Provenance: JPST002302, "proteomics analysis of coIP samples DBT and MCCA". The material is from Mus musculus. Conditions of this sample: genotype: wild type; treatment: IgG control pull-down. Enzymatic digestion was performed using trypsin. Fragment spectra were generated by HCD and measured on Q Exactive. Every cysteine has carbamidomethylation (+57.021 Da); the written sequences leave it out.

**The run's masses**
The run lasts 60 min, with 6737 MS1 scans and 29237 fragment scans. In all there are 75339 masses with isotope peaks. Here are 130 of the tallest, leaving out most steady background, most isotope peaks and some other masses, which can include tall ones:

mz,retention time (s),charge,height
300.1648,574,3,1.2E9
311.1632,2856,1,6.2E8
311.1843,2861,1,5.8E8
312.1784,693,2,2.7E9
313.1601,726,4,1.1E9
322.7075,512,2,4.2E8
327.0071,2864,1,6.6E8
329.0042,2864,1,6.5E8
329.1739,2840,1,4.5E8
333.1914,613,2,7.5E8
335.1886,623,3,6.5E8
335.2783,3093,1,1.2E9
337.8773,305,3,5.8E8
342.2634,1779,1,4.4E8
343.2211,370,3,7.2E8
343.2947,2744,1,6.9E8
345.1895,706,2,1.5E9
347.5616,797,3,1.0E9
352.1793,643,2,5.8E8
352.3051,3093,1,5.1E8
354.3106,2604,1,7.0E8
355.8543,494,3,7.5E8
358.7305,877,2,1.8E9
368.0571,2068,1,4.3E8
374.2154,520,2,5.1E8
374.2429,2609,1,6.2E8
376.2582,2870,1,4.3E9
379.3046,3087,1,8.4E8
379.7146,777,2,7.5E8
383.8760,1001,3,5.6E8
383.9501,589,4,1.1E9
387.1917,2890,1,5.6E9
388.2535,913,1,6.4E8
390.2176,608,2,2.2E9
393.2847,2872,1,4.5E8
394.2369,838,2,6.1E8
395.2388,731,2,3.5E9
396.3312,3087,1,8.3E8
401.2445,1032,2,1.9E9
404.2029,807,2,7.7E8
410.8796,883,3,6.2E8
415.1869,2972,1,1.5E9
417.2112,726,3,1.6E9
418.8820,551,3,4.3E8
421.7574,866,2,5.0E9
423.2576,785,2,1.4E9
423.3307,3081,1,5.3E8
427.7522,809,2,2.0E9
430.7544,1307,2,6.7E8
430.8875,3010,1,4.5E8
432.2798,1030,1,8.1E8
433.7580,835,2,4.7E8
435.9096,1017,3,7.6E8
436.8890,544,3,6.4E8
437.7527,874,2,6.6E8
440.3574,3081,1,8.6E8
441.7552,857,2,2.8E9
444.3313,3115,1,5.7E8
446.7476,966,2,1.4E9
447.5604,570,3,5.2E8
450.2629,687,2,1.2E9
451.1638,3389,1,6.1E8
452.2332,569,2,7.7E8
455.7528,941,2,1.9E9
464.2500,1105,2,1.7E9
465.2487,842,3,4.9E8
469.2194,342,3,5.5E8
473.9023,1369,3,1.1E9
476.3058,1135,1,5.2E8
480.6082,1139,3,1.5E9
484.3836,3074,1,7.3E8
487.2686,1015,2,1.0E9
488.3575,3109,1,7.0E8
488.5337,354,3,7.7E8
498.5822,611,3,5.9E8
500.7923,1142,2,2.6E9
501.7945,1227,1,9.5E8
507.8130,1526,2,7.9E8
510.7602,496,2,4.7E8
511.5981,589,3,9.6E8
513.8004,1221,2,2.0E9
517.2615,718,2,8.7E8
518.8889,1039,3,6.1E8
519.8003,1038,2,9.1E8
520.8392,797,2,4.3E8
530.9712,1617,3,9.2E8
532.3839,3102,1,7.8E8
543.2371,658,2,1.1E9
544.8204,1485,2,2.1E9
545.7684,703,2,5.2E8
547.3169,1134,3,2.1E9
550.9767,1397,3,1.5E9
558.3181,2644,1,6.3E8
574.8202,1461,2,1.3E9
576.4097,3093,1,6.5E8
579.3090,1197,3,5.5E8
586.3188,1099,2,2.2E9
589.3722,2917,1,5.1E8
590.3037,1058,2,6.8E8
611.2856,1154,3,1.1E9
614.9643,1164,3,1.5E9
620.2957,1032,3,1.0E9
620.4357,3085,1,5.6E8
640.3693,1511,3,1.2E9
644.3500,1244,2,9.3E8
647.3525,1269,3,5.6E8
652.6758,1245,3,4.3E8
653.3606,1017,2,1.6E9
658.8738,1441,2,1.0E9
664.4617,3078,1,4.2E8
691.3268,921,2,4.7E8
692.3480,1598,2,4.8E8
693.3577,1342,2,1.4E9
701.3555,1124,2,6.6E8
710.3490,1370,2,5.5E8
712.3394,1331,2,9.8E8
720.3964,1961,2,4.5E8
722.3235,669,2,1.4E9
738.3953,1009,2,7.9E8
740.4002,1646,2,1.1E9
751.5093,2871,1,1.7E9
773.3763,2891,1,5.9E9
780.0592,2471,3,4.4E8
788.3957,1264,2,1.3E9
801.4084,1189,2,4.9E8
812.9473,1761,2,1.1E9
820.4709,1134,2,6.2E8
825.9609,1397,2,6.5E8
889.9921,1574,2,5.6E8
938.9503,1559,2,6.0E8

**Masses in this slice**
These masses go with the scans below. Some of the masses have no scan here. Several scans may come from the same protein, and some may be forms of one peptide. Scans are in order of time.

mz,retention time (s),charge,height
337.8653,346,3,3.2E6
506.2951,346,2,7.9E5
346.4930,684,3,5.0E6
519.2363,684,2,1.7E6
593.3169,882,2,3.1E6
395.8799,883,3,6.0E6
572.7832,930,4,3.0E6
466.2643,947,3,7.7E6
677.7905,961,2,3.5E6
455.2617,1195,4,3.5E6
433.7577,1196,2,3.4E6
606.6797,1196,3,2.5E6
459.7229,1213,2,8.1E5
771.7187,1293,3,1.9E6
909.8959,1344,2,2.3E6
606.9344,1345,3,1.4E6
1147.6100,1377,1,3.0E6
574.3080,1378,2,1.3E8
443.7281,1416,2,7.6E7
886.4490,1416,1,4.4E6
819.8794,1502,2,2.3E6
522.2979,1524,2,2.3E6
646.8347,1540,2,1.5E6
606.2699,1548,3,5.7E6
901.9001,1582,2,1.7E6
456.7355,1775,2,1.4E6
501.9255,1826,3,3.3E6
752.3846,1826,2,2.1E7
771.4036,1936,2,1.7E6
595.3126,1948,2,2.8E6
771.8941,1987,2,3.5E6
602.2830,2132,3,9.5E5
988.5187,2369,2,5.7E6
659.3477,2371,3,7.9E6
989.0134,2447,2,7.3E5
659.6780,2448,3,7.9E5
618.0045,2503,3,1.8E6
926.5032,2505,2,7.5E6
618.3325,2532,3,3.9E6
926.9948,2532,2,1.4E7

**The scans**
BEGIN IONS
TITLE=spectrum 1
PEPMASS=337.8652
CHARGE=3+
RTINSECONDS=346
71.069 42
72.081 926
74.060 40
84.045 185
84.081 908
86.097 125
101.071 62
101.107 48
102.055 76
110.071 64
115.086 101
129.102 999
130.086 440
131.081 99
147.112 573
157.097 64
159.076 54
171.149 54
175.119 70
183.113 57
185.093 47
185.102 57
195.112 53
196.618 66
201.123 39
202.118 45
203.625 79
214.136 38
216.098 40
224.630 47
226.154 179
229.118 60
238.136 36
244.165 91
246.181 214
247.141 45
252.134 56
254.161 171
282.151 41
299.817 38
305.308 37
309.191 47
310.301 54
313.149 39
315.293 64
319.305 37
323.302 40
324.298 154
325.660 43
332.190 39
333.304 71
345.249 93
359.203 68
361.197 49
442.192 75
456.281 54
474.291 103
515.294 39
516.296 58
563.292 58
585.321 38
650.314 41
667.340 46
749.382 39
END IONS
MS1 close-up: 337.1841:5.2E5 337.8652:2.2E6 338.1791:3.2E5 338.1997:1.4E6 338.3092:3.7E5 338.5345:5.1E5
Assignment: PKPSQEVVK - 99%
From: Histone-lysine N-methyltransferase Smyd1 (Smyd1, P97443)
Peak annotations: y1-H2O = 129.10, imm(V) = 72.08, imm(K-NH3) = 84.08, y1 = 147.11, y1-NH3 = 130.09, y2 = 246.18, imm(E-H2O) = 84.05, b2 = 226.15, y4 = 474.29, y3 = 345.25, imm(E) = 102.06, int PSQE = 442.19, b4-H2O++ = 196.62, imm(Q) = 101.07, y4-H2O = 456.28, imm(K) = 101.11, b6 = 667.34, b6-NH3++ = 325.66, b6-NH3 = 650.31, y1++ = 74.06, b7-NH3 = 749.38, precursor-NH3+++ = 332.19, int PSQ = 313.15, y5-NH3 = 585.32

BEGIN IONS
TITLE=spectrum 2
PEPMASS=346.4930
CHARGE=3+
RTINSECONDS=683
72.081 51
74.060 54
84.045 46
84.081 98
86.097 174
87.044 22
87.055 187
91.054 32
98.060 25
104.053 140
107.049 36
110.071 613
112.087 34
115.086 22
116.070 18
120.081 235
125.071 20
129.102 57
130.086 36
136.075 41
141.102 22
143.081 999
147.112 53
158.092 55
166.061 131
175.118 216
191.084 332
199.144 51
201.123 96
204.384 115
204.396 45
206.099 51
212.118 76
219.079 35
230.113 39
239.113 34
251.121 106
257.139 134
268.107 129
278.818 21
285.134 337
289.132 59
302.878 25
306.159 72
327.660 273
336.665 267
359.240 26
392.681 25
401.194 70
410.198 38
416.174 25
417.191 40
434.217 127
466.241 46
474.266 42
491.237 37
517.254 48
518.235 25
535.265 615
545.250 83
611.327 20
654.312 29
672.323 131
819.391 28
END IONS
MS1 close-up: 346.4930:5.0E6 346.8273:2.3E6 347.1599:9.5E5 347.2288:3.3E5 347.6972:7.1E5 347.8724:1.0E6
Assignment: SMFHTQMR - 99%
From: Histone-lysine N-methyltransferase Smyd1 (Smyd1, P97443)
Peak annotations: y4 = 535.27, imm(H) = 110.07, int FH = 285.13, a2 = 191.08, y5-H2O++ = 327.66, y5++ = 336.67, imm(F) = 120.08, y1 = 175.12, imm(M) = 104.05, int FH-CO = 257.14, y5 = 672.32, y3 = 434.22, y2 = 306.16, y6-H2O++ = 401.19, y2-NH3 = 289.13, y1-NH3 = 158.09, imm(T) = 74.06, y4-H2O = 517.25, imm(Q-NH3) = 84.05, y3-NH3 = 417.19, int TQ = 230.11, y6++ = 410.20, b2 = 219.08, int HT = 239.11, imm(R-NH3) = 112.09, y5-H2O = 654.31, y6 = 819.39, int MFH = 416.17, y4-NH3 = 518.24

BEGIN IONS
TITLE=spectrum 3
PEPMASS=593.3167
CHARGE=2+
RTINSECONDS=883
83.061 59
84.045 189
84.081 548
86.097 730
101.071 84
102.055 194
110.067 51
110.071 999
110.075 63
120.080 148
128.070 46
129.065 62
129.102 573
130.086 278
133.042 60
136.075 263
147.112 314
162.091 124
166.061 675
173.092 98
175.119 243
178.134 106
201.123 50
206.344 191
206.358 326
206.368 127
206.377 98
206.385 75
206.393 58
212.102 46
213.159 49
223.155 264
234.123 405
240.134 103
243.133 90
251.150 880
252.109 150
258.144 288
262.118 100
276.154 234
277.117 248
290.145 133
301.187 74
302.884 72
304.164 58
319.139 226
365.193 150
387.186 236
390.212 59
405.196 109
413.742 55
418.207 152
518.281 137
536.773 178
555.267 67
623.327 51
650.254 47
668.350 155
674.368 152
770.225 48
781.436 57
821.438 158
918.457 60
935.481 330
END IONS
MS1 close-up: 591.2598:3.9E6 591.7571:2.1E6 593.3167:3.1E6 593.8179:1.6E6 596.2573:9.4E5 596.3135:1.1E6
Assignment: IHNFGVIQ[Deamidated]EK - 99%
From: Very long-chain specific acyl-CoA dehydrogenase, mitochondrial (Acadvl, P50544)
Peak annotations: imm(H) = 110.07, b2 = 251.15, imm(L/I) = 86.10, y1-H2O = 129.10, imm(K-NH3) = 84.08, int NF-CO = 234.12, y8 = 935.48, y1 = 147.11, y2-H2O = 258.14, y1-NH3 = 130.09, a2 = 223.16, y3-H2O = 387.19, y2 = 276.15, int NFG = 319.14, imm(E) = 102.06, imm(E-H2O) = 84.05, y9++ = 536.77, y7 = 821.44, b6 = 668.35, int NFGV = 418.21, y6 = 674.37, int HN = 252.11, b3 = 365.19, imm(F) = 120.08, y4 = 518.28, y3 = 405.20, int NF = 262.12, int IQ[Deamidated] = 243.13, y8-NH3 = 918.46, int FGV = 304.16, b7 = 781.44, int VI = 213.16

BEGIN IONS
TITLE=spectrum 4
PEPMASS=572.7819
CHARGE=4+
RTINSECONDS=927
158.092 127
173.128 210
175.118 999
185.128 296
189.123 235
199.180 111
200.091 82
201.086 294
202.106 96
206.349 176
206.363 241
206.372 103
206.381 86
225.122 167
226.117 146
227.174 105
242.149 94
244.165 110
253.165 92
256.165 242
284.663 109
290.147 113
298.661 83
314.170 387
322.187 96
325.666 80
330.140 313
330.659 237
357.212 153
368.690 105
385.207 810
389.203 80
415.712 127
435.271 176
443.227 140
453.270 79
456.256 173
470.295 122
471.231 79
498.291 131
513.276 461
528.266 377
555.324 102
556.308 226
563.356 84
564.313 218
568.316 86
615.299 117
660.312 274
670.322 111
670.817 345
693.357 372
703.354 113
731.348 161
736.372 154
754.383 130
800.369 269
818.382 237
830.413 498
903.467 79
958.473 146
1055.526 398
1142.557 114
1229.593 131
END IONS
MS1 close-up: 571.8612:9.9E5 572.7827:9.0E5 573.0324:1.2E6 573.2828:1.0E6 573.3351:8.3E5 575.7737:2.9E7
Assignment: IRENM[Oxidation]ASLQSSPQHQ[Deamidated]ELFR - 99%
From: Very long-chain specific acyl-CoA dehydrogenase, mitochondrial (Acadvl, P50544)
Peak annotations: y1 = 175.12, y6 = 830.41, b4 = 513.28, y8 = 1055.53, y8++ = 528.27, y5 = 693.36, y11-NH3++ = 670.82, b5 = 660.31, b7-H2O = 800.37, b7 = 818.38, b5++ = 330.66, y4 = 564.31, y3 = 435.27, b6 = 731.35, y7 = 958.47, int PQ = 226.12, y10 = 1229.59, b7-CH4SO = 754.38, y1-NH3 = 158.09, y6++ = 415.71, y10++ = 615.30, y9 = 1142.56, a6 = 703.35, y11-H2O++ = 670.32, y2 = 322.19, int LQ = 242.15, b2-NH3 = 253.17, y7-NH3++ = 471.23

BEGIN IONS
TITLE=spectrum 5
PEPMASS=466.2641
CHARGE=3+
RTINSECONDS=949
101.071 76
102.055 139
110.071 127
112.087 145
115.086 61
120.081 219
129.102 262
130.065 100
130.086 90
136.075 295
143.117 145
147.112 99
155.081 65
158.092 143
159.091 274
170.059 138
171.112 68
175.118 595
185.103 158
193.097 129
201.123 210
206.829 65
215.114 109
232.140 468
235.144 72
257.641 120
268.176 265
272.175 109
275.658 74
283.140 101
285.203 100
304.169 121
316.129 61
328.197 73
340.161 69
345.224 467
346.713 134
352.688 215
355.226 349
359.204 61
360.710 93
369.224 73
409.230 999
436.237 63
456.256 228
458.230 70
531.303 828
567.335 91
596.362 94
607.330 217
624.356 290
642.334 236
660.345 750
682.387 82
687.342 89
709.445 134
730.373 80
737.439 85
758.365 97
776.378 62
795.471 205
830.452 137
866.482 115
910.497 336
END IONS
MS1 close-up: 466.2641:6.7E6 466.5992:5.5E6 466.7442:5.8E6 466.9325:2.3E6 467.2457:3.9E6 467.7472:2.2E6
Assignment: KRPGQGLEWIGR - 99%
From: Immunoglobulin heavy variable V1-11 (Ighv1-11, A0A0A6YWI9)
Peak annotations: y4 = 531.30, y5 = 660.35, y1 = 175.12, y2 = 232.14, y3 = 345.22, b6 = 624.36, imm(W) = 159.09, b2-NH3 = 268.18, y5-H2O = 642.33, b6-NH3 = 607.33, imm(R-NH3) = 112.09, int GL-CO = 143.12, y1-NH3 = 158.09, imm(E) = 102.06, y7 = 830.45, a7 = 709.45, b6-NH3++ = 304.17, y4-NH3++ = 257.64, b8 = 866.48, y2-NH3 = 215.11, int PGQ = 283.14, b2 = 285.20, a6 = 596.36, b7-NH3++ = 360.71, b5 = 567.34, b7 = 737.44, imm(Q) = 101.07, b5-NH3++ = 275.66, b7++ = 369.22, y3-NH3 = 328.20, int PGQG = 340.16, int GL = 171.11, int PG = 155.08, int EW = 316.13

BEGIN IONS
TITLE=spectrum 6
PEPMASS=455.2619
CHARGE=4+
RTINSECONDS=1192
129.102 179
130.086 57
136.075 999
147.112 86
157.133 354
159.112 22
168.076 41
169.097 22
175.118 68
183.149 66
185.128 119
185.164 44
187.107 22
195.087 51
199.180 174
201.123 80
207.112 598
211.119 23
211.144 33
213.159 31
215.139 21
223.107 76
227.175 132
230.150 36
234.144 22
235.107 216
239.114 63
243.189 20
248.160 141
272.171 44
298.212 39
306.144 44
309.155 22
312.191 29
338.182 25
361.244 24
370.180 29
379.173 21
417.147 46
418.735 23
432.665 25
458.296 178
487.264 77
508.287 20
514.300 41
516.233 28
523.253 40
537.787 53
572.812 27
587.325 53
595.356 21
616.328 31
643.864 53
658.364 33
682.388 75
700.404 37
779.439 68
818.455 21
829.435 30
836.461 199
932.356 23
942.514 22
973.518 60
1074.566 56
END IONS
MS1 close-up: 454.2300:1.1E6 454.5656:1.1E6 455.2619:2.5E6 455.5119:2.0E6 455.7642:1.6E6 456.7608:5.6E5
Assignment: AYAILLVTHGPSHPITK - 99%
From: Histone-lysine N-methyltransferase Smyd1 (Smyd1, P97443)
Peak annotations: imm(Y) = 136.08, a2 = 207.11, int AI-CO = 157.13, b2 = 235.11, y8 = 836.46, y1-H2O = 129.10, y4 = 458.30, int IL-CO = 199.18, y2 = 248.16, int IL = 227.18, int AI = 185.13, y1 = 147.11, int VT = 201.12, y9++ = 487.26, y6 = 682.39, y7 = 779.44, int PI-CO = 183.15, int TH = 239.11, y9 = 973.52, y1-NH3 = 130.09, y10 = 1074.57, y10++ = 537.79, y12++ = 643.86, y11++ = 587.33, int HG = 195.09, b3 = 306.14, int LV-CO = 185.16, b5-H2O = 514.30, int AIL = 298.21, y13++ = 700.40, y2-H2O = 230.15, int PI = 211.14, int LV = 213.16, int PIT = 312.19, int VTH = 338.18, y3 = 361.24, y8++ = 418.74, int TH-CO = 211.12, int HGPS = 379.17, y8-H2O = 818.46, int IT = 215.14, y5 = 595.36

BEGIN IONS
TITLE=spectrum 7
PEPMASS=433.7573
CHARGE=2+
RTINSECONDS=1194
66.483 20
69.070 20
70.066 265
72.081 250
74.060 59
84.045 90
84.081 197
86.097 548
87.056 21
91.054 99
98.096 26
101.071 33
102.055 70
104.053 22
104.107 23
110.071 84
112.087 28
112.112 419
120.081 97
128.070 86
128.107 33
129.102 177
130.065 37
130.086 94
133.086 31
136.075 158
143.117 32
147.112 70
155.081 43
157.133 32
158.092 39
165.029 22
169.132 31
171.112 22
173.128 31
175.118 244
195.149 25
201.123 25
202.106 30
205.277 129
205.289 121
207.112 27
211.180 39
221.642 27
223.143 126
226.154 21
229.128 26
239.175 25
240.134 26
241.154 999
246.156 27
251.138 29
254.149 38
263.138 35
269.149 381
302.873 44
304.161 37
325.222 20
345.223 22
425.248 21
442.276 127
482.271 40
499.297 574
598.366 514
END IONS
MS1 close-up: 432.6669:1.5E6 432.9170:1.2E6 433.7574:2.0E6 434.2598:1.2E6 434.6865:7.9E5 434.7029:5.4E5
Assignment: [Delta:H(2)C(2)]-ELVGPVAR - 85%
From: Very long-chain specific acyl-CoA dehydrogenase, mitochondrial (Acadvl, P50544)
Peak annotations: a2 = 241.15, y5 = 499.30, imm(L/I) = 86.10, y6 = 598.37, b2 = 269.15, imm(P) = 70.07, imm(V) = 72.08, y1 = 175.12, y4 = 442.28, imm(E-H2O) = 84.05, a1 = 128.07, imm(E) = 102.06, int GP = 155.08, y5-NH3 = 482.27, y1-NH3 = 158.09, int VGP = 254.15, int VA-CO = 143.12, b2-H2O = 251.14, imm(R-NH3) = 112.09, y4++ = 221.64, y2 = 246.16, y2-NH3 = 229.13, int VA = 171.11, y3 = 345.22

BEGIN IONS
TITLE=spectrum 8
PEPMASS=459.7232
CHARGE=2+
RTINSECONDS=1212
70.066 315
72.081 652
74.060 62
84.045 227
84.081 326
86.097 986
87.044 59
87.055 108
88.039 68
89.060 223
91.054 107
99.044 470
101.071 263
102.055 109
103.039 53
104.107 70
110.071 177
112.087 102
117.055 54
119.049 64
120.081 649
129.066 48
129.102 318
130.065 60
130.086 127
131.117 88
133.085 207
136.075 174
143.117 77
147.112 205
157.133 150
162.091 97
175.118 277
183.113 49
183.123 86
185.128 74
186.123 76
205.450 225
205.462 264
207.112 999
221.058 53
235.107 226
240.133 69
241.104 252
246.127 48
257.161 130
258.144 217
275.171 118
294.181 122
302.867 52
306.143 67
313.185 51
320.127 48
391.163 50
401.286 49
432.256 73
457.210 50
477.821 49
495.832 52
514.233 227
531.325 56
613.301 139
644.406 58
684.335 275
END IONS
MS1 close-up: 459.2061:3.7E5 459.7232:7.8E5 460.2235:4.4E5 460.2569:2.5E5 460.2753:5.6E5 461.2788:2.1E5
Assignment: SFAVGM[Dioxidation]FK - 90%
From: Very long-chain specific acyl-CoA dehydrogenase, mitochondrial (Acadvl, P50544)
Peak annotations: a2 = 207.11, imm(V) = 72.08, imm(F) = 120.08, imm(K-NH3) = 84.08, y1-H2O = 129.10, y6 = 684.34, y4 = 514.23, b2 = 235.11, y1 = 147.11, y5 = 613.30, y1-NH3 = 130.09, y2 = 294.18, b3 = 306.14, int AVGM[Dioxidation] = 391.16, y3 = 457.21, int VGM[Dioxidation] = 320.13

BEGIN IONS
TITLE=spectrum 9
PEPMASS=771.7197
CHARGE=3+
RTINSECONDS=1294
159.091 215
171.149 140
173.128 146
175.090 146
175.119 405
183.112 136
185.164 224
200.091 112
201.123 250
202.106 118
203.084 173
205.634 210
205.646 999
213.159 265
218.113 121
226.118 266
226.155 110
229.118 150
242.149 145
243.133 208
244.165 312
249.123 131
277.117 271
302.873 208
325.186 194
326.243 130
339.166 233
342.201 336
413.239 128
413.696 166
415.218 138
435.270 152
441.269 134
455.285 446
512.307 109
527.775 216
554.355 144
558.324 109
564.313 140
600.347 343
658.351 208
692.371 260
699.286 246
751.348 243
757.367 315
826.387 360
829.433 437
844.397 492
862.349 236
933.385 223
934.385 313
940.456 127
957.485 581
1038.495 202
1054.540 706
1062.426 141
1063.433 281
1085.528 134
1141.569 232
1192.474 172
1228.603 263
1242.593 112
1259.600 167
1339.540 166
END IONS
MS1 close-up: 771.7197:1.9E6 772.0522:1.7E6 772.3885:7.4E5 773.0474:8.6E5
Compared with scan 4, this peptide measures about 25.04 Da heavier. The peaks in common include that scan's y1, y3 and y4.
Assignment: [Delta:H(2)C(2)]-IRENM[Oxidation]ASLQSSPQHQELFR - 85%
From: Very long-chain specific acyl-CoA dehydrogenase, mitochondrial (Acadvl, P50544)
Peak annotations: y8 = 1054.54, b8 = 957.49, b7 = 844.40, y6 = 829.43, y1 = 175.12, b7-H2O = 826.39, b6 = 757.37, y10 = 1228.60, y5 = 692.37, y9 = 1141.57, y8++ = 527.78, b11 = 1259.60, b7-H2O++ = 413.70, y3 = 435.27, y4 = 564.31, y6++ = 415.22, b8-NH3 = 940.46

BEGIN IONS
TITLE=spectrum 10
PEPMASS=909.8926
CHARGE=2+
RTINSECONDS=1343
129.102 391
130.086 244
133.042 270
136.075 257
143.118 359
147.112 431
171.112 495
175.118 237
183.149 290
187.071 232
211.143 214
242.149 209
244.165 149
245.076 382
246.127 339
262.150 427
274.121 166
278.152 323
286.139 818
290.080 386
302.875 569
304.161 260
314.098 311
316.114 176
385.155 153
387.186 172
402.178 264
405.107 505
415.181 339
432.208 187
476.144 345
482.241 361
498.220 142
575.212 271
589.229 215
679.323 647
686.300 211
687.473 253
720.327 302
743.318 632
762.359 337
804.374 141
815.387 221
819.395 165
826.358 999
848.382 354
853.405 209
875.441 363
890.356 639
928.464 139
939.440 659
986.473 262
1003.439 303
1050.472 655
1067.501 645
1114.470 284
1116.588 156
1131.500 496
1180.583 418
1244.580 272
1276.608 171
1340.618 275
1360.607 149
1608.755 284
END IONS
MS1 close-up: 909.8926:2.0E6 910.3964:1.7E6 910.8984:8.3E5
Assignment: VADECIQIM[Oxidation]GGM[Oxidation]GFMK - 90%
From: Very long-chain specific acyl-CoA dehydrogenase, mitochondrial (Acadvl, P50544)
Peak annotations: y8-CH4SO = 826.36, b3 = 286.14, y9-CH4SO = 939.44, y7-CH4SO = 679.32, y10-CH4SO = 1067.50, y8 = 890.36, y7 = 743.32, int DEC = 405.11, y10 = 1131.50, b2 = 171.11, y1 = 147.11, y11-CH4SO = 1180.58, y1-H2O = 129.10, y4 = 482.24, a2 = 143.12, int ADEC = 476.14, b4 = 415.18, y2 = 278.15, y9 = 1003.44, y10-NH3 = 1114.47, y12-CH4SO = 1340.62, y11 = 1244.58, b5 = 575.21, imm(C(cam)) = 133.04, int CIQ = 402.18, y1-NH3 = 130.09, y6 = 686.30, int ADE = 316.11, a4 = 387.19

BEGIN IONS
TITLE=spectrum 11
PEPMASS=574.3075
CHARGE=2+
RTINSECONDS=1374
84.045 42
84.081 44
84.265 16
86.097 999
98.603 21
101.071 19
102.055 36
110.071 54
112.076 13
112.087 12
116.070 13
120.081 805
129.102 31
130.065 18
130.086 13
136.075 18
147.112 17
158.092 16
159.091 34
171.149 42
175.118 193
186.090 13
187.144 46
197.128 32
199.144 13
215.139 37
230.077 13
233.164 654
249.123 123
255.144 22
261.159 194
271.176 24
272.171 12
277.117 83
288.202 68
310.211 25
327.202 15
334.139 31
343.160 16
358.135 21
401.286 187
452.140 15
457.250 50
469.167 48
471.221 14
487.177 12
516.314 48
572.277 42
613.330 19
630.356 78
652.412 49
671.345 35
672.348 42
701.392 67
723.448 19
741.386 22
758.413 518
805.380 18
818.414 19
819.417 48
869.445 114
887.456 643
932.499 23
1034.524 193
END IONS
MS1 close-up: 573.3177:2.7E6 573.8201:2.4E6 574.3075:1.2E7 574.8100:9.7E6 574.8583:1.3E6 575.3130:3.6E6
Assignment: IFEGANDILR - 99%
From: Very long-chain specific acyl-CoA dehydrogenase, mitochondrial (Acadvl, P50544)
Peak annotations: imm(L/I) = 86.10, imm(F) = 120.08, a2 = 233.16, y8 = 887.46, y7 = 758.41, b2 = 261.16, y1 = 175.12, y9 = 1034.52, y3 = 401.29, int FE-CO = 249.12, y8-H2O = 869.45, int FE = 277.12, y5 = 630.36, y2 = 288.20, y6 = 701.39, y4 = 516.31, imm(E-H2O) = 84.05, imm(E) = 102.06, int FEG = 334.14, y2-NH3 = 271.18, y7-NH3 = 741.39, int GAND = 358.14, y5-NH3 = 613.33, y1-NH3 = 158.09, int NDI = 343.16, int ND = 230.08, imm(R-NH3) = 112.09

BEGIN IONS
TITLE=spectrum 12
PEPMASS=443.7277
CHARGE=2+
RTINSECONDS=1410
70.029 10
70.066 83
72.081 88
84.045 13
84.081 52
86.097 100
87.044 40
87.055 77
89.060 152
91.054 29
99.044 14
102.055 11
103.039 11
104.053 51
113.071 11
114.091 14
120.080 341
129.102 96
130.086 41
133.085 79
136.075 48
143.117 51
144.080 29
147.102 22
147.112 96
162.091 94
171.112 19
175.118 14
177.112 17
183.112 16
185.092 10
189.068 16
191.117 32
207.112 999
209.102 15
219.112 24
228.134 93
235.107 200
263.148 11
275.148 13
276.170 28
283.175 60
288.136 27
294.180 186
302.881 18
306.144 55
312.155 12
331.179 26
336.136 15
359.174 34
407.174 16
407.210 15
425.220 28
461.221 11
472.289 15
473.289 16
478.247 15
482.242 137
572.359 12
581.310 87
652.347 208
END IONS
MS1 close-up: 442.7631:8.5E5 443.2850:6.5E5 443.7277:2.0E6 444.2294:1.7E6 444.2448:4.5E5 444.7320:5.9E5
Against scan 8, this peptide measures about 31.99 Da lighter. Shared peaks include that scan's b2, b3, y1 and y2. Moved by the same mass: scan 8's y3 to 425.22, y4 to 482.24, y5 to 581.31, y6 to 652.35.
Assignment: SFAVGMFK - 99%
From: Very long-chain specific acyl-CoA dehydrogenase, mitochondrial (Acadvl, P50544)
Peak annotations: a2 = 207.11, imm(F) = 120.08, y6 = 652.35, b2 = 235.11, y2 = 294.18, y4 = 482.24, y1 = 147.11, y1-H2O = 129.10, int AVG = 228.13, imm(V) = 72.08, y5 = 581.31, b3 = 306.14, imm(K-NH3) = 84.08, imm(M) = 104.05, int AV-CO = 143.12, y1-NH3 = 130.09, int AVGM = 359.17, int FA-CO = 191.12, y2-H2O = 276.17, y3 = 425.22, b3-H2O = 288.14, int FA = 219.11, int AV = 171.11, int GM = 189.07, y3-H2O = 407.21, int GMF = 336.14

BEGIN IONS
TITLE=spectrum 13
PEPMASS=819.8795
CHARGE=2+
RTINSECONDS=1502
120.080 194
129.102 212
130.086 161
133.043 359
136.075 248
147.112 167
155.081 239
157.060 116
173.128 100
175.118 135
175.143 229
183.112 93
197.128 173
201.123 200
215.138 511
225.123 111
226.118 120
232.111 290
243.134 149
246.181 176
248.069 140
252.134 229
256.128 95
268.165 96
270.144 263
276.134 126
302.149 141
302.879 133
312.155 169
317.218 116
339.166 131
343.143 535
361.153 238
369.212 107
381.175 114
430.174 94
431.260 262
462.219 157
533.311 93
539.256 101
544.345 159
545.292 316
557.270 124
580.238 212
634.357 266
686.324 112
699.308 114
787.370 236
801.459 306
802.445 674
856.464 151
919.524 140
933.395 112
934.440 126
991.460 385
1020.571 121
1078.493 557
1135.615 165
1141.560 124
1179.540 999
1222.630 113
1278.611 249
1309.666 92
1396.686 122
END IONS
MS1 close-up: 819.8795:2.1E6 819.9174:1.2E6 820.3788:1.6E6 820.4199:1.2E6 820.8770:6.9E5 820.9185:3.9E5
Assignment: LSCVTSGFTFSNYR - 99%
From: Immunoglobulin heavy variable 13-2 (Ighv13-2, A0A0A6YWN3)
Peak annotations: y10 = 1179.54, y9 = 1078.49, b3-H2O = 343.14, y8 = 991.46, imm(C(cam)) = 133.04, y11 = 1278.61, imm(Y) = 136.08, b3 = 361.15, y6 = 787.37, b2 = 201.12, imm(F) = 120.08, y1 = 175.12, y7 = 934.44, y5 = 686.32, y4 = 539.26, a2 = 173.13, b2-H2O = 183.11

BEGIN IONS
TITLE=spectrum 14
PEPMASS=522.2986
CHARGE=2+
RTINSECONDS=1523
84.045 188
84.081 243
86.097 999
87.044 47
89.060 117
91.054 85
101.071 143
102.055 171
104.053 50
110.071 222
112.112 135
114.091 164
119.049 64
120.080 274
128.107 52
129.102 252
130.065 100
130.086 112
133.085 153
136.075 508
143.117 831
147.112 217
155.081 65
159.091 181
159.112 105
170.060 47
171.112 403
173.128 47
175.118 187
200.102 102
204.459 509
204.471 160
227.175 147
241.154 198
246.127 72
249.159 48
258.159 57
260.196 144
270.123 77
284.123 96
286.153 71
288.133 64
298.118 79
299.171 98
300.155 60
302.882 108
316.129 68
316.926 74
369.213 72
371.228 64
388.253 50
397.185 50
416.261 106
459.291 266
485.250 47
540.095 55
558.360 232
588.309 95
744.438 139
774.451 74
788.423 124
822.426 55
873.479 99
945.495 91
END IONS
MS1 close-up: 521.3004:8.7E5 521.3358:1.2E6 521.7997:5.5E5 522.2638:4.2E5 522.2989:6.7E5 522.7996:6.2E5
Assignment: GLEWVAQIK - 99%
From: a variant or close relative of Igh protein (Igh, Q80ZI7)
Peak annotations: imm(L/I) = 86.10, a2 = 143.12, b2 = 171.11, y4 = 459.29, y1-H2O = 129.10, imm(K-NH3) = 84.08, y5 = 558.36, y1 = 147.11, imm(E-H2O) = 84.05, imm(W) = 159.09, imm(E) = 102.06, y2 = 260.20, imm(Q) = 101.07, y6 = 744.44, y1-NH3 = 130.09, y7 = 873.48, int VAQ = 299.17, y3-NH3 = 371.23, b3 = 300.16, y3 = 388.25, int WVAQ = 485.25

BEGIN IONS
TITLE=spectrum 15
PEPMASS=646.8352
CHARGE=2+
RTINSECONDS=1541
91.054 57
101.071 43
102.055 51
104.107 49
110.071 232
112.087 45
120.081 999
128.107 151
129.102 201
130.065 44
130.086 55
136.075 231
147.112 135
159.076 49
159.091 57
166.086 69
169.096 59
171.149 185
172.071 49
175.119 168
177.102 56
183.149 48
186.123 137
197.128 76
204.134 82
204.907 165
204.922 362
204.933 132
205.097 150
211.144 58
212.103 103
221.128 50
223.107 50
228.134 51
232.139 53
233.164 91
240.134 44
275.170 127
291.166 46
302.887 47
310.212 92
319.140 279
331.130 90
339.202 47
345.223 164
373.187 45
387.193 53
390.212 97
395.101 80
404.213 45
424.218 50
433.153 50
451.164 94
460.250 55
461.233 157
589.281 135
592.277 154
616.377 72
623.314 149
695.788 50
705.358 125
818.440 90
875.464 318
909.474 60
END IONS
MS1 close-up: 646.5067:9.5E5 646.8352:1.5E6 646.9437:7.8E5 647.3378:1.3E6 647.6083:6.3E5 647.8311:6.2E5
Assignment: FGNVGLLMGEAGK - 99%
From: Very long-chain specific acyl-CoA dehydrogenase, mitochondrial (Acadvl, P50544)
Peak annotations: imm(F) = 120.08, y9 = 875.46, b3 = 319.14, y1-H2O = 129.10, y5 = 461.23, y6 = 592.28, b2 = 205.10, y2-H2O = 186.12, y1 = 147.11, y3 = 275.17, y7 = 705.36, y8 = 818.44, y2 = 204.13, a2 = 177.10, y1-NH3 = 130.09, imm(E) = 102.06, y4 = 404.21

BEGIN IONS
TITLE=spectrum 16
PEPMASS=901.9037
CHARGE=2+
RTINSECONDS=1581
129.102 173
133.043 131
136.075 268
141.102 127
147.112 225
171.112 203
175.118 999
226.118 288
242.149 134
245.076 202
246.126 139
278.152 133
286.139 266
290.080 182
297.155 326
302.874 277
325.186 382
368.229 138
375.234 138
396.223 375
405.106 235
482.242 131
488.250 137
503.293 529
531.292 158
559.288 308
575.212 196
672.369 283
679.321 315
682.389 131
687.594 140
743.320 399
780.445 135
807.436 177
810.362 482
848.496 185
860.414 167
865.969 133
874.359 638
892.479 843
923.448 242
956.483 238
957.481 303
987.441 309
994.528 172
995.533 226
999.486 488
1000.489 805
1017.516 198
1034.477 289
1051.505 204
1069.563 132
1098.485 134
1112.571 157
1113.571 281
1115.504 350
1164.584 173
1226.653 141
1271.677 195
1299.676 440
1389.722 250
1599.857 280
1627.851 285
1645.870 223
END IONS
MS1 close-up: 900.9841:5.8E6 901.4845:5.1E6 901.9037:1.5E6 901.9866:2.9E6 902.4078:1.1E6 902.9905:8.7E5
Relative to scan 10, this peptide measures about 15.98 Da lighter. Shared peaks include that scan's b2, b3, b5, y1, y2, y4 and y7. Moved by the same mass: scan 10's y8 to 874.36, y9 to 987.44, y10 to 1115.50.
Assignment: VADECIQIMGGM[Oxidation]GFMK - 99%
From: Very long-chain specific acyl-CoA dehydrogenase, mitochondrial (Acadvl, P50544)
Peak annotations: y8 = 874.36, y8-CH4SO = 810.36, y7 = 743.32, y10 = 1115.50, y7-CH4SO = 679.32, y9 = 987.44, b3 = 286.14, y9-CH4SO = 923.45, y1 = 147.11, y10-CH4SO = 1051.51, b2 = 171.11, b5 = 575.21, y1-H2O = 129.10, y11-CH4SO = 1164.58, y10-NH3 = 1098.49, y2 = 278.15, y4 = 482.24, imm(C(cam)) = 133.04

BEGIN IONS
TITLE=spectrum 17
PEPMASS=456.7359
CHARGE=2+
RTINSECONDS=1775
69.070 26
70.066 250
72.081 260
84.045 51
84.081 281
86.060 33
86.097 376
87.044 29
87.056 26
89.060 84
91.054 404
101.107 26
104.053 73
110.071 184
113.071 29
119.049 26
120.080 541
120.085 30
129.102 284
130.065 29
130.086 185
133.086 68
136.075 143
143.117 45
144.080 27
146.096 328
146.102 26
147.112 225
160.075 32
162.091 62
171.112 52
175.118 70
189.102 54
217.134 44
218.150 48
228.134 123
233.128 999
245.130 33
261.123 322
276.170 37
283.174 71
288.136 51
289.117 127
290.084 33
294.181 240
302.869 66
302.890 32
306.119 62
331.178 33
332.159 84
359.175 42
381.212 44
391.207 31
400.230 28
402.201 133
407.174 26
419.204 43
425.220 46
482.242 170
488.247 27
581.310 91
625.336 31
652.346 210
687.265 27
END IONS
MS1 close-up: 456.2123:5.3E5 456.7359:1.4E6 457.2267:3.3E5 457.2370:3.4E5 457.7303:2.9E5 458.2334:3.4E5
Compared with scan 12, this peptide measures about 26.02 Da heavier. Shared peaks include scan 12's y1, y2, y3, y4, y5 and y6. Moved by the same mass: scan 12's b2 to 261.12, b3 to 332.16.
Assignment: [Delta:H(2)C(2)]-SFAVGMFK - 85%
From: Very long-chain specific acyl-CoA dehydrogenase, mitochondrial (Acadvl, P50544)
Peak annotations: a2 = 233.13, imm(F) = 120.08, b2 = 261.12, y1-H2O = 129.10, imm(K-NH3) = 84.08, imm(V) = 72.08, y2 = 294.18, y1 = 147.11, y6 = 652.35, y1-NH3 = 130.09, y4 = 482.24, int AVG = 228.13, y5 = 581.31, b3 = 332.16, imm(M) = 104.05, int AV = 171.11, int VGM = 288.14, y3 = 425.22, int AV-CO = 143.12, int AVGM = 359.18, y2-H2O = 276.17, a1 = 86.06, b5 = 488.25, imm(K) = 101.11

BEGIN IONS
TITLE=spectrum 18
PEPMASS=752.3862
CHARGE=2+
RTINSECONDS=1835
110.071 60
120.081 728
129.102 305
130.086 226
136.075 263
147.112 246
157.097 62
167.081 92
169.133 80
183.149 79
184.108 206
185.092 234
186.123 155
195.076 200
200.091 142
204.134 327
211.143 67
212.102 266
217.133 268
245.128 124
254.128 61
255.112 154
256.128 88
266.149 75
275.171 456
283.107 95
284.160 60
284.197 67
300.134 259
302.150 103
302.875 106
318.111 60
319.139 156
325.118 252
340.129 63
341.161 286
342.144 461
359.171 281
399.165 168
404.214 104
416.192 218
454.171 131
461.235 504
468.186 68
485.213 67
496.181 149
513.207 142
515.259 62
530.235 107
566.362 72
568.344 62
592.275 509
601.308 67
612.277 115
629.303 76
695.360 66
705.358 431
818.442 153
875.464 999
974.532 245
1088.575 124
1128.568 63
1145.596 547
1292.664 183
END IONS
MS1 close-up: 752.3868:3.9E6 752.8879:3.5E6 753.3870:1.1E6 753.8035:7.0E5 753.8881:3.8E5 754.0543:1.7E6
Relative to scan 15, the neutral mass is about 211.10 Da heavier. Recurring here: that scan's y2, y3, y4, y5, y6, y7, y8 and y9. Shifted by that mass: scan 15's b2 to 416.19 (b4 here), b3 to 530.24 (b5 here).
Assignment: NPFGNVGLLMGEAGK - 99%
From: Very long-chain specific acyl-CoA dehydrogenase, mitochondrial (Acadvl, P50544)
Peak annotations: y9 = 875.46, imm(F) = 120.08, y12 = 1145.60, y6 = 592.28, y5 = 461.24, b3-NH3 = 342.14, y3 = 275.17, y7 = 705.36, y2 = 204.13, y1-H2O = 129.10, b3-H2O = 341.16, b3 = 359.17, int PF-CO = 217.13, b2 = 212.10, y1 = 147.11, y10 = 974.53, y1-NH3 = 130.09, b4 = 416.19, a2 = 184.11, b2-NH3 = 195.08, y13 = 1292.66, b4-NH3 = 399.17, int FGN = 319.14, y2-H2O = 186.12, y8 = 818.44, b5-NH3 = 513.21, int PF = 245.13, y11 = 1088.58, b6-NH3 = 612.28, b5 = 530.24, y4 = 404.21, int PFG = 302.15, b6 = 629.30, int GLL = 284.20, a6 = 601.31, y14++ = 695.36, y12-NH3 = 1128.57, int PFGNV = 515.26, int VG = 157.10, int MGE = 318.11

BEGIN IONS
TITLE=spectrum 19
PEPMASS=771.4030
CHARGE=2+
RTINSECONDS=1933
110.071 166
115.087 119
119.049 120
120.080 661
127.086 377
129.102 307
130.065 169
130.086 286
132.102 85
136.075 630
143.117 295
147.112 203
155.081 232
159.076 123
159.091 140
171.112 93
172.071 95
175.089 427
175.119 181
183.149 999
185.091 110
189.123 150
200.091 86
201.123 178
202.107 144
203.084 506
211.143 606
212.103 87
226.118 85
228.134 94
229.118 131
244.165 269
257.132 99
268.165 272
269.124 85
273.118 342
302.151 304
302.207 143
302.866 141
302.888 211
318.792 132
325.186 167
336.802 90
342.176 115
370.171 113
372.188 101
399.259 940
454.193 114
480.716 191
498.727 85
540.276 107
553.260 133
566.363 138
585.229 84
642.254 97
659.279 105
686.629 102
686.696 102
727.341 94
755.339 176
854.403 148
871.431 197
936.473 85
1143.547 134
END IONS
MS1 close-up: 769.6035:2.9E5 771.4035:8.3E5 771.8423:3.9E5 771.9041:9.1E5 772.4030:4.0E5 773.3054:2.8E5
Assignment: AMVENGGLVTGNPLGI - 99%
From: Very long-chain specific acyl-CoA dehydrogenase, mitochondrial (Acadvl, P50544)
Peak annotations: y4 = 399.26, b2 = 203.08, a2 = 175.09, int TGN = 273.12, b3 = 302.15, int PLG = 268.17, b9 = 871.43, b8-NH3 = 755.34, int NPL = 325.19, y2 = 189.12, b9-NH3 = 854.40, y3 = 302.21, b12 = 1143.55, int NGGL = 342.18, int TGNP = 370.17, b7 = 659.28, int VTGN = 372.19, b7-NH3 = 642.25, int GGL = 228.13, y2-H2O = 171.11, int GNP = 269.12, y1 = 132.10, b6-NH3 = 585.23

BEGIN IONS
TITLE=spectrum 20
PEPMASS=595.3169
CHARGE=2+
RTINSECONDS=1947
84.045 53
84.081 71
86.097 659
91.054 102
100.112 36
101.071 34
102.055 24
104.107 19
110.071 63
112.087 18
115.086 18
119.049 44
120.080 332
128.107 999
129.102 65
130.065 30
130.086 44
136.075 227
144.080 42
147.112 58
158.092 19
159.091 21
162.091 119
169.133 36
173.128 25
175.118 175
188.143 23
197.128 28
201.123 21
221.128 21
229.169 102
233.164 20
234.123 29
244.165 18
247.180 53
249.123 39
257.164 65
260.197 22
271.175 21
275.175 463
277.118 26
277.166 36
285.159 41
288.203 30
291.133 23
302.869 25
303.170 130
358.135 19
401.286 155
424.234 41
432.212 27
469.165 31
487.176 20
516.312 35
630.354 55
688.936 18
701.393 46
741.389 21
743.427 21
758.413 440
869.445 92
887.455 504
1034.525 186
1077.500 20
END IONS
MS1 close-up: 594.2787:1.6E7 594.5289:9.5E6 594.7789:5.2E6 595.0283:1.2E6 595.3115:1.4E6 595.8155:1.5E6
Relative to scan 11, the neutral mass is about 42.02 Da heavier. Recurring here: scan 11's y2, y3, y4, y5, y6, y7, y8 and y9. Moved by the same mass: that scan's b2 to 303.17.
Assignment: [Acetyl]-IFEGANDILR - 85%
From: Very long-chain specific acyl-CoA dehydrogenase, mitochondrial (Acadvl, P50544)
Peak annotations: a1 = 128.11, imm(L/I) = 86.10, y8 = 887.46, a2 = 275.18, y7 = 758.41, imm(F) = 120.08, y9 = 1034.53, y1 = 175.12, y3 = 401.29, b2 = 303.17, y8-H2O = 869.45, y5 = 630.35, imm(E-H2O) = 84.05, y6 = 701.39, b2-H2O = 285.16, int FE-CO = 249.12, y4 = 516.31, y2 = 288.20, b3 = 432.21, int FE = 277.12, imm(E) = 102.06, y2-NH3 = 271.18, y7-NH3 = 741.39, y1-NH3 = 158.09, int GAND = 358.14, imm(R-NH3) = 112.09

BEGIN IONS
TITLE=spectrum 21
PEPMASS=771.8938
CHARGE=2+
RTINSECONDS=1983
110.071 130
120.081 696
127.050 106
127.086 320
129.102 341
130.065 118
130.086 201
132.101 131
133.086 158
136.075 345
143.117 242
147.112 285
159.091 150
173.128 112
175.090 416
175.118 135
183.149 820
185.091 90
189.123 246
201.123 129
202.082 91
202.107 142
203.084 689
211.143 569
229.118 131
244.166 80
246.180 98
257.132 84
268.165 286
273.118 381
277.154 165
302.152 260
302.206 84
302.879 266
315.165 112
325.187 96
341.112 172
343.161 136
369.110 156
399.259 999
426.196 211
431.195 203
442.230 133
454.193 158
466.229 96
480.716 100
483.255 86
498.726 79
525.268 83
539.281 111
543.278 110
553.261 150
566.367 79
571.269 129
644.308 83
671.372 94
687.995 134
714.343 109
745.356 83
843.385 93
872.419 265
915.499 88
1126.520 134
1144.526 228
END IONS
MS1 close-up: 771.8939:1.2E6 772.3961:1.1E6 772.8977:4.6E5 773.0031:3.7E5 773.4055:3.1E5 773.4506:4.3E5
Against scan 19, the neutral mass is about 0.98 Da heavier. The peaks in common include scan 19's b2, b3, y1, y2, y3 and y4. Shifted by that mass: that scan's b9 to 872.42, b12 to 1144.53.
Assignment: AMVEN[Deamidated]GGLVTGNPLGI - 90%
From: Very long-chain specific acyl-CoA dehydrogenase, mitochondrial (Acadvl, P50544)
Peak annotations: y4 = 399.26, b2 = 203.08, a2 = 175.09, int TGN = 273.12, int PLG = 268.17, b9 = 872.42, b3 = 302.15, y2 = 189.12, b12 = 1144.53, b4 = 431.20, int N[Deamidated]GGL = 343.16, b12-H2O = 1126.52, y1 = 132.10, int NPL = 325.19, y7 = 671.37, y3 = 302.21

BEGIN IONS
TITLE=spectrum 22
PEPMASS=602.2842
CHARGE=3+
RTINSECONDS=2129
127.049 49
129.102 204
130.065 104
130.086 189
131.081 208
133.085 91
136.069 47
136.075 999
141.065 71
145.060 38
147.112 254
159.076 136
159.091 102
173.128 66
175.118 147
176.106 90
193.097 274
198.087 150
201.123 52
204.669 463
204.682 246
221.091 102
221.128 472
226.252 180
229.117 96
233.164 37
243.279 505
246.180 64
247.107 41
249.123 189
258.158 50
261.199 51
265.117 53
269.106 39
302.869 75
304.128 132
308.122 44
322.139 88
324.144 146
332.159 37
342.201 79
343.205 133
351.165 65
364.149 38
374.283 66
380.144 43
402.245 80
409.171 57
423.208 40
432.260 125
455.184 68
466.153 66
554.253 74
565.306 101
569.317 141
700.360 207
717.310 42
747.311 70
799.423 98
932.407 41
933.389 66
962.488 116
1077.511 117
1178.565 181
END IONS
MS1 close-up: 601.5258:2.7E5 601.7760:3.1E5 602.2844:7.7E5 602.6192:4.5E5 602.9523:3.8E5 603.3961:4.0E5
Assignment: ASGYTFTDYVMHWVK - 75%
Peak annotations: imm(Y) = 136.08, y1 = 147.11, a2 = 131.08, y5 = 700.36, y1-H2O = 129.10, y1-NH3 = 130.09, y9 = 1178.57, b3-H2O = 198.09, y4 = 569.32, b2 = 159.08, int GYT-H2O = 304.13, y3 = 432.26, y8 = 1077.51, y7 = 962.49, imm(W) = 159.09, y6 = 799.42, int GYT = 322.14, int VMHW = 554.25, b2-H2O = 141.07, int MHW = 455.18, y2 = 246.18, int SGYT = 409.17, int SGY = 308.12, int TDY = 380.14, int FTD = 364.15

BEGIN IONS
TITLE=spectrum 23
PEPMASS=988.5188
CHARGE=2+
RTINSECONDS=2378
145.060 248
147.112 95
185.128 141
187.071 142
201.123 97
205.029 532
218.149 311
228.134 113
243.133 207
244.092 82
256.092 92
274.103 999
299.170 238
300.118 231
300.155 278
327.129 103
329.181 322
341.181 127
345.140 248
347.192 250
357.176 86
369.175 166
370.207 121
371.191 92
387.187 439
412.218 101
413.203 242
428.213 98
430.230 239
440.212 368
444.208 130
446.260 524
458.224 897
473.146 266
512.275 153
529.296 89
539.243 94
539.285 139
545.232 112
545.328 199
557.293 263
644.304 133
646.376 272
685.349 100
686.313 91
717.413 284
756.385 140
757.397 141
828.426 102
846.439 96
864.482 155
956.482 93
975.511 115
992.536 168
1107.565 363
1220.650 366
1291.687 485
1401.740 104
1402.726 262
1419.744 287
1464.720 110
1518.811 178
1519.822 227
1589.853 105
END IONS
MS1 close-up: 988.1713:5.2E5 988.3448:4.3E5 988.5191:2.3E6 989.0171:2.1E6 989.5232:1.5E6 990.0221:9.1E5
Assignment: SGELAVQALDQFATVVEAK - 99%
From: Very long-chain specific acyl-CoA dehydrogenase, mitochondrial (Acadvl, P50544)
Peak annotations: b3 = 274.10, b5 = 458.22, y4 = 446.26, y12 = 1291.69, b4 = 387.19, b5-H2O = 440.21, y11 = 1220.65, y10 = 1107.57, y3-H2O = 329.18, y2 = 218.15, y13 = 1419.74, y7 = 717.41, int GEL = 300.16, y6 = 646.38, b6 = 557.29, y13-NH3 = 1402.73, y3 = 347.19, b2 = 145.06, a5 = 430.23, int AVQ = 299.17, y14 13C = 1519.82, int EL = 243.13, y5 = 545.33, y14 = 1518.81, y9 = 992.54, b4-H2O = 369.18, y8 = 864.48, int GE = 187.07, int LA = 185.13, b8 = 756.39, b6-H2O = 539.29, int AVQA = 370.21, y9-NH3 = 975.51, int VQ = 228.13, y15 = 1589.85, y13-H2O = 1401.74, b7 = 685.35, int QALD = 428.21, y2-NH3 = 201.12, y1 = 147.11, b3-H2O = 256.09, int GELA = 371.19, a6 = 529.30, int LDQ = 357.18, int DQ = 244.09

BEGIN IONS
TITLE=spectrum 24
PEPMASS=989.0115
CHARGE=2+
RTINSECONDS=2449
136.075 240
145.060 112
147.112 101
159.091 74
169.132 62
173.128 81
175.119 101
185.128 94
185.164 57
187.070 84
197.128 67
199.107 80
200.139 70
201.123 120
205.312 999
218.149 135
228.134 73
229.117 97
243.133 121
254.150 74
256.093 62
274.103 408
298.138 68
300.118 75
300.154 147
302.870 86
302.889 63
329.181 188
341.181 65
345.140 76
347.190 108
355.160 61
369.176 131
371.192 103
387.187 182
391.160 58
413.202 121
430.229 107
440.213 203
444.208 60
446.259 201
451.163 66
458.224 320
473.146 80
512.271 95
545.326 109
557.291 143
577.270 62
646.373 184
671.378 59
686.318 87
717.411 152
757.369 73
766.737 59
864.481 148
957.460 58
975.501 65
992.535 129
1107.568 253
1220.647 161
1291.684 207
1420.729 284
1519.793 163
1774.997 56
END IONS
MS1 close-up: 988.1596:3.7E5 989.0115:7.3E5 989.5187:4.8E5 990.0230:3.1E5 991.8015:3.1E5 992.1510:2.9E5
Relative to scan 23, the neutral mass is about 0.99 Da heavier. Recurring here: that scan's y5, y6, y7, y8, y9, y10, y11 and y12. Moved by the same mass: that scan's b8 to 757.37, y13 to 1420.73, y14 to 1519.79.
Assignment: SGELAVQ[Deamidated]ALDQFATVVEAK - 99%
From: Very long-chain specific acyl-CoA dehydrogenase, mitochondrial (Acadvl, P50544)
Peak annotations: b3 = 274.10, b5 = 458.22, y13 = 1420.73, y10 = 1107.57, y12 = 1291.68, b5-H2O = 440.21, y4 = 446.26, y3-H2O = 329.18, y6 = 646.37, b4 = 387.19, y14 = 1519.79, y11 = 1220.65, y7 = 717.41, y8 = 864.48, int GEL = 300.15, b6 = 557.29, y2 = 218.15, b4-H2O = 369.18, y9 = 992.54, int EL = 243.13, y2-NH3 = 201.12, b2 = 145.06, y5 = 545.33, y3 = 347.19, a5 = 430.23, int GELA = 371.19, y1 = 147.11, int VQ[Deamidated] = 229.12, int LA = 185.13, int GE = 187.07, b8 = 757.37, y2-H2O = 200.14, b3-H2O = 256.09, int DQF = 391.16

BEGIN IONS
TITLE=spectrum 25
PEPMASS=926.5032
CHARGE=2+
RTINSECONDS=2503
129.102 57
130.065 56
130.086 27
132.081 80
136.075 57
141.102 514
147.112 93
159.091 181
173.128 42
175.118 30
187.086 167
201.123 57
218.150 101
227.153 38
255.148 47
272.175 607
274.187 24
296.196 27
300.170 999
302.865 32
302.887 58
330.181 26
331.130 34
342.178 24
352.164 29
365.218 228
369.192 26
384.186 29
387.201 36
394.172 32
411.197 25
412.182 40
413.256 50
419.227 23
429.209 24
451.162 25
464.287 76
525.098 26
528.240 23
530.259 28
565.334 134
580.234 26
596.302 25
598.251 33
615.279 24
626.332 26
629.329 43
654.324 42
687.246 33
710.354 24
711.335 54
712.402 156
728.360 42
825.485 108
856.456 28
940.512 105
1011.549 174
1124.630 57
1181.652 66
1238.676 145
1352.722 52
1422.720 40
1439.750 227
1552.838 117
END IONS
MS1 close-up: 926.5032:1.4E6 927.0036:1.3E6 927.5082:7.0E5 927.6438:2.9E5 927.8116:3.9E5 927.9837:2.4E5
Assignment: IWISNGGLADIFTVFAK - 99%
From: Very long-chain specific acyl-CoA dehydrogenase, mitochondrial (Acadvl, P50544)
Peak annotations: b2 = 300.17, a2 = 272.18, y3 = 365.22, y14 = 1439.75, imm(W) = 159.09, y9 = 1011.55, y6 = 712.40, y12 = 1238.68, y5 = 565.33, y15 = 1552.84, y7 = 825.49, y8 = 940.51, y2 = 218.15, y1 = 147.11, y4 = 464.29, y11 = 1181.65, y1-H2O = 129.10, y2-NH3 = 201.12, y10 = 1124.63, y13 = 1352.72, b3 = 413.26, b6-NH3 = 654.32, y14-NH3 = 1422.72, int WIS = 387.20, y1-NH3 = 130.09, int WIS-H2O = 369.19, int NGGL = 342.18, b7-H2O = 710.35, int TVFA = 419.23

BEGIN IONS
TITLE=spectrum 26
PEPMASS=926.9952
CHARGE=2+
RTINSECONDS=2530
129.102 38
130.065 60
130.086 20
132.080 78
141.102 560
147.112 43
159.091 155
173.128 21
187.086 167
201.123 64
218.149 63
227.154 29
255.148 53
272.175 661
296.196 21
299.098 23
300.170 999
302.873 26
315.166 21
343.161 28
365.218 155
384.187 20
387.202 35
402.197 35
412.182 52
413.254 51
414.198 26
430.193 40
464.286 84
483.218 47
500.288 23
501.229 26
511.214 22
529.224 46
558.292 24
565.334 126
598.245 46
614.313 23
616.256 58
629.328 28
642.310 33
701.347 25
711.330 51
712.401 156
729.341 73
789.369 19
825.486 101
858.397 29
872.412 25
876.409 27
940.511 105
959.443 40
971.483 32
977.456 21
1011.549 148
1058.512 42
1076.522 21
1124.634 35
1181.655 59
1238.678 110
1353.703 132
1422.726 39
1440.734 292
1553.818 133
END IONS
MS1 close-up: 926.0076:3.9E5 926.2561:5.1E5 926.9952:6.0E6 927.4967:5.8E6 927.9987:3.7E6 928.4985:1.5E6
Against scan 25, this peptide measures about 0.98 Da heavier. Shared peaks include scan 25's y5, y6, y7, y8, y9, y10, y11 and y12. Shifted by that mass: that scan's y13 to 1353.70, y14 to 1440.73, y15 to 1553.82.
Assignment: IWISN[Deamidated]GGLADIFTVFAK - 99%
From: Very long-chain specific acyl-CoA dehydrogenase, mitochondrial (Acadvl, P50544)
Peak annotations: b2 = 300.17, a2 = 272.18, y14 = 1440.73, y6 = 712.40, y3 = 365.22, imm(W) = 159.09, y9 = 1011.55, y15 = 1553.82, y13 = 1353.70, y5 = 565.33, y12 = 1238.68, y8 = 940.51, y7 = 825.49, y4 = 464.29, y2-NH3 = 201.12, y2 = 218.15, y11 = 1181.66, b3 = 413.25, y1 = 147.11, y14-H2O = 1422.73, y1-H2O = 129.10, y10 = 1124.63, int WIS = 387.20, int N[Deamidated]GGL = 343.16, b4 = 500.29, y1-NH3 = 130.09

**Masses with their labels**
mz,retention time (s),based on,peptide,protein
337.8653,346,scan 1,PKPSQEVVK,Smyd1
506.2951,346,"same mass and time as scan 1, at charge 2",PKPSQEVVK,Smyd1
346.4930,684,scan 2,SMFHTQMR,Smyd1
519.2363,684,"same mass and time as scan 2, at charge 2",SMFHTQMR,Smyd1
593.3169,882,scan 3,IHNFGVIQ[Deamidated]EK,Acadvl
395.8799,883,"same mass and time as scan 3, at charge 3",IHNFGVIQ[Deamidated]EK,Acadvl
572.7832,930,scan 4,IRENM[Oxidation]ASLQSSPQHQ[Deamidated]ELFR,Acadvl
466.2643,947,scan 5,KRPGQGLEWIGR,Ighv1-11
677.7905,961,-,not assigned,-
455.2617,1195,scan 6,AYAILLVTHGPSHPITK,Smyd1
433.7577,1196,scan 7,[Delta:H(2)C(2)]-ELVGPVAR,Acadvl
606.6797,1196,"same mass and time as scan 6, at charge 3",AYAILLVTHGPSHPITK,Smyd1
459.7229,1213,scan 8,SFAVGM[Dioxidation]FK,Acadvl
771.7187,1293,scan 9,[Delta:H(2)C(2)]-IRENM[Oxidation]ASLQSSPQHQELFR,Acadvl
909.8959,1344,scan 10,VADECIQIM[Oxidation]GGM[Oxidation]GFMK,Acadvl
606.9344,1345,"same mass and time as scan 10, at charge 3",VADECIQIM[Oxidation]GGM[Oxidation]GFMK,Acadvl
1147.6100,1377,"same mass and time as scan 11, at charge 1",IFEGANDILR,Acadvl
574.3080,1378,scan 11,IFEGANDILR,Acadvl
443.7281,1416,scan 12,SFAVGMFK,Acadvl
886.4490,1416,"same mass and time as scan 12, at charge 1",SFAVGMFK,Acadvl
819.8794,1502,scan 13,LSCVTSGFTFSNYR,Ighv13-2
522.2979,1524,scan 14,GLEWVAQIK,a variant or close relative of Igh
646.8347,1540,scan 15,FGNVGLLMGEAGK,Acadvl
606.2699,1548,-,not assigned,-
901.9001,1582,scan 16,VADECIQIMGGM[Oxidation]GFMK,Acadvl
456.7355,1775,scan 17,[Delta:H(2)C(2)]-SFAVGMFK,Acadvl
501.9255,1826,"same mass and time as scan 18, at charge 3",NPFGNVGLLMGEAGK,Acadvl
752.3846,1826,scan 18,NPFGNVGLLMGEAGK,Acadvl
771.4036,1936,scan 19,AMVENGGLVTGNPLGI,Acadvl
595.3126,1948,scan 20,[Acetyl]-IFEGANDILR,Acadvl
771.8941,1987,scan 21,AMVEN[Deamidated]GGLVTGNPLGI,Acadvl
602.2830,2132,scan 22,ASGYTFTDYVMHWVK (uncertain),-
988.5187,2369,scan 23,SGELAVQALDQFATVVEAK,Acadvl
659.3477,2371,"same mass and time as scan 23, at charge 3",SGELAVQALDQFATVVEAK,Acadvl
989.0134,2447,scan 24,SGELAVQ[Deamidated]ALDQFATVVEAK,Acadvl
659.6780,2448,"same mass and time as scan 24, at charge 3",SGELAVQ[Deamidated]ALDQFATVVEAK,Acadvl
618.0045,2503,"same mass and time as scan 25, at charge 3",IWISNGGLADIFTVFAK,Acadvl
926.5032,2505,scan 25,IWISNGGLADIFTVFAK,Acadvl
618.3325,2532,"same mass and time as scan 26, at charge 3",IWISN[Deamidated]GGLADIFTVFAK,Acadvl
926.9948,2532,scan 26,IWISN[Deamidated]GGLADIFTVFAK,Acadvl

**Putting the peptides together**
- Scans 1, 2 and 6: 3 peptides of Histone-lysine N-methyltransferase Smyd1 (Smyd1, P97443). These scans cover residues 226-233, 295-303 and 419-435 of its 490 residues.
- Scans 3, 4, 7, 8, 9, 10, 11, 12, 15, 16, 17, 18, 19, 20, 21, 23, 24, 25 and 26: 11 peptides of Very long-chain specific acyl-CoA dehydrogenase, mitochondrial (Acadvl, P50544). These scans cover residues 73-80, 105-112, 249-265, 374-383, 430-445, 461-470, 494-508, 533-551, 615-633 and 641-656 of its 656 residues.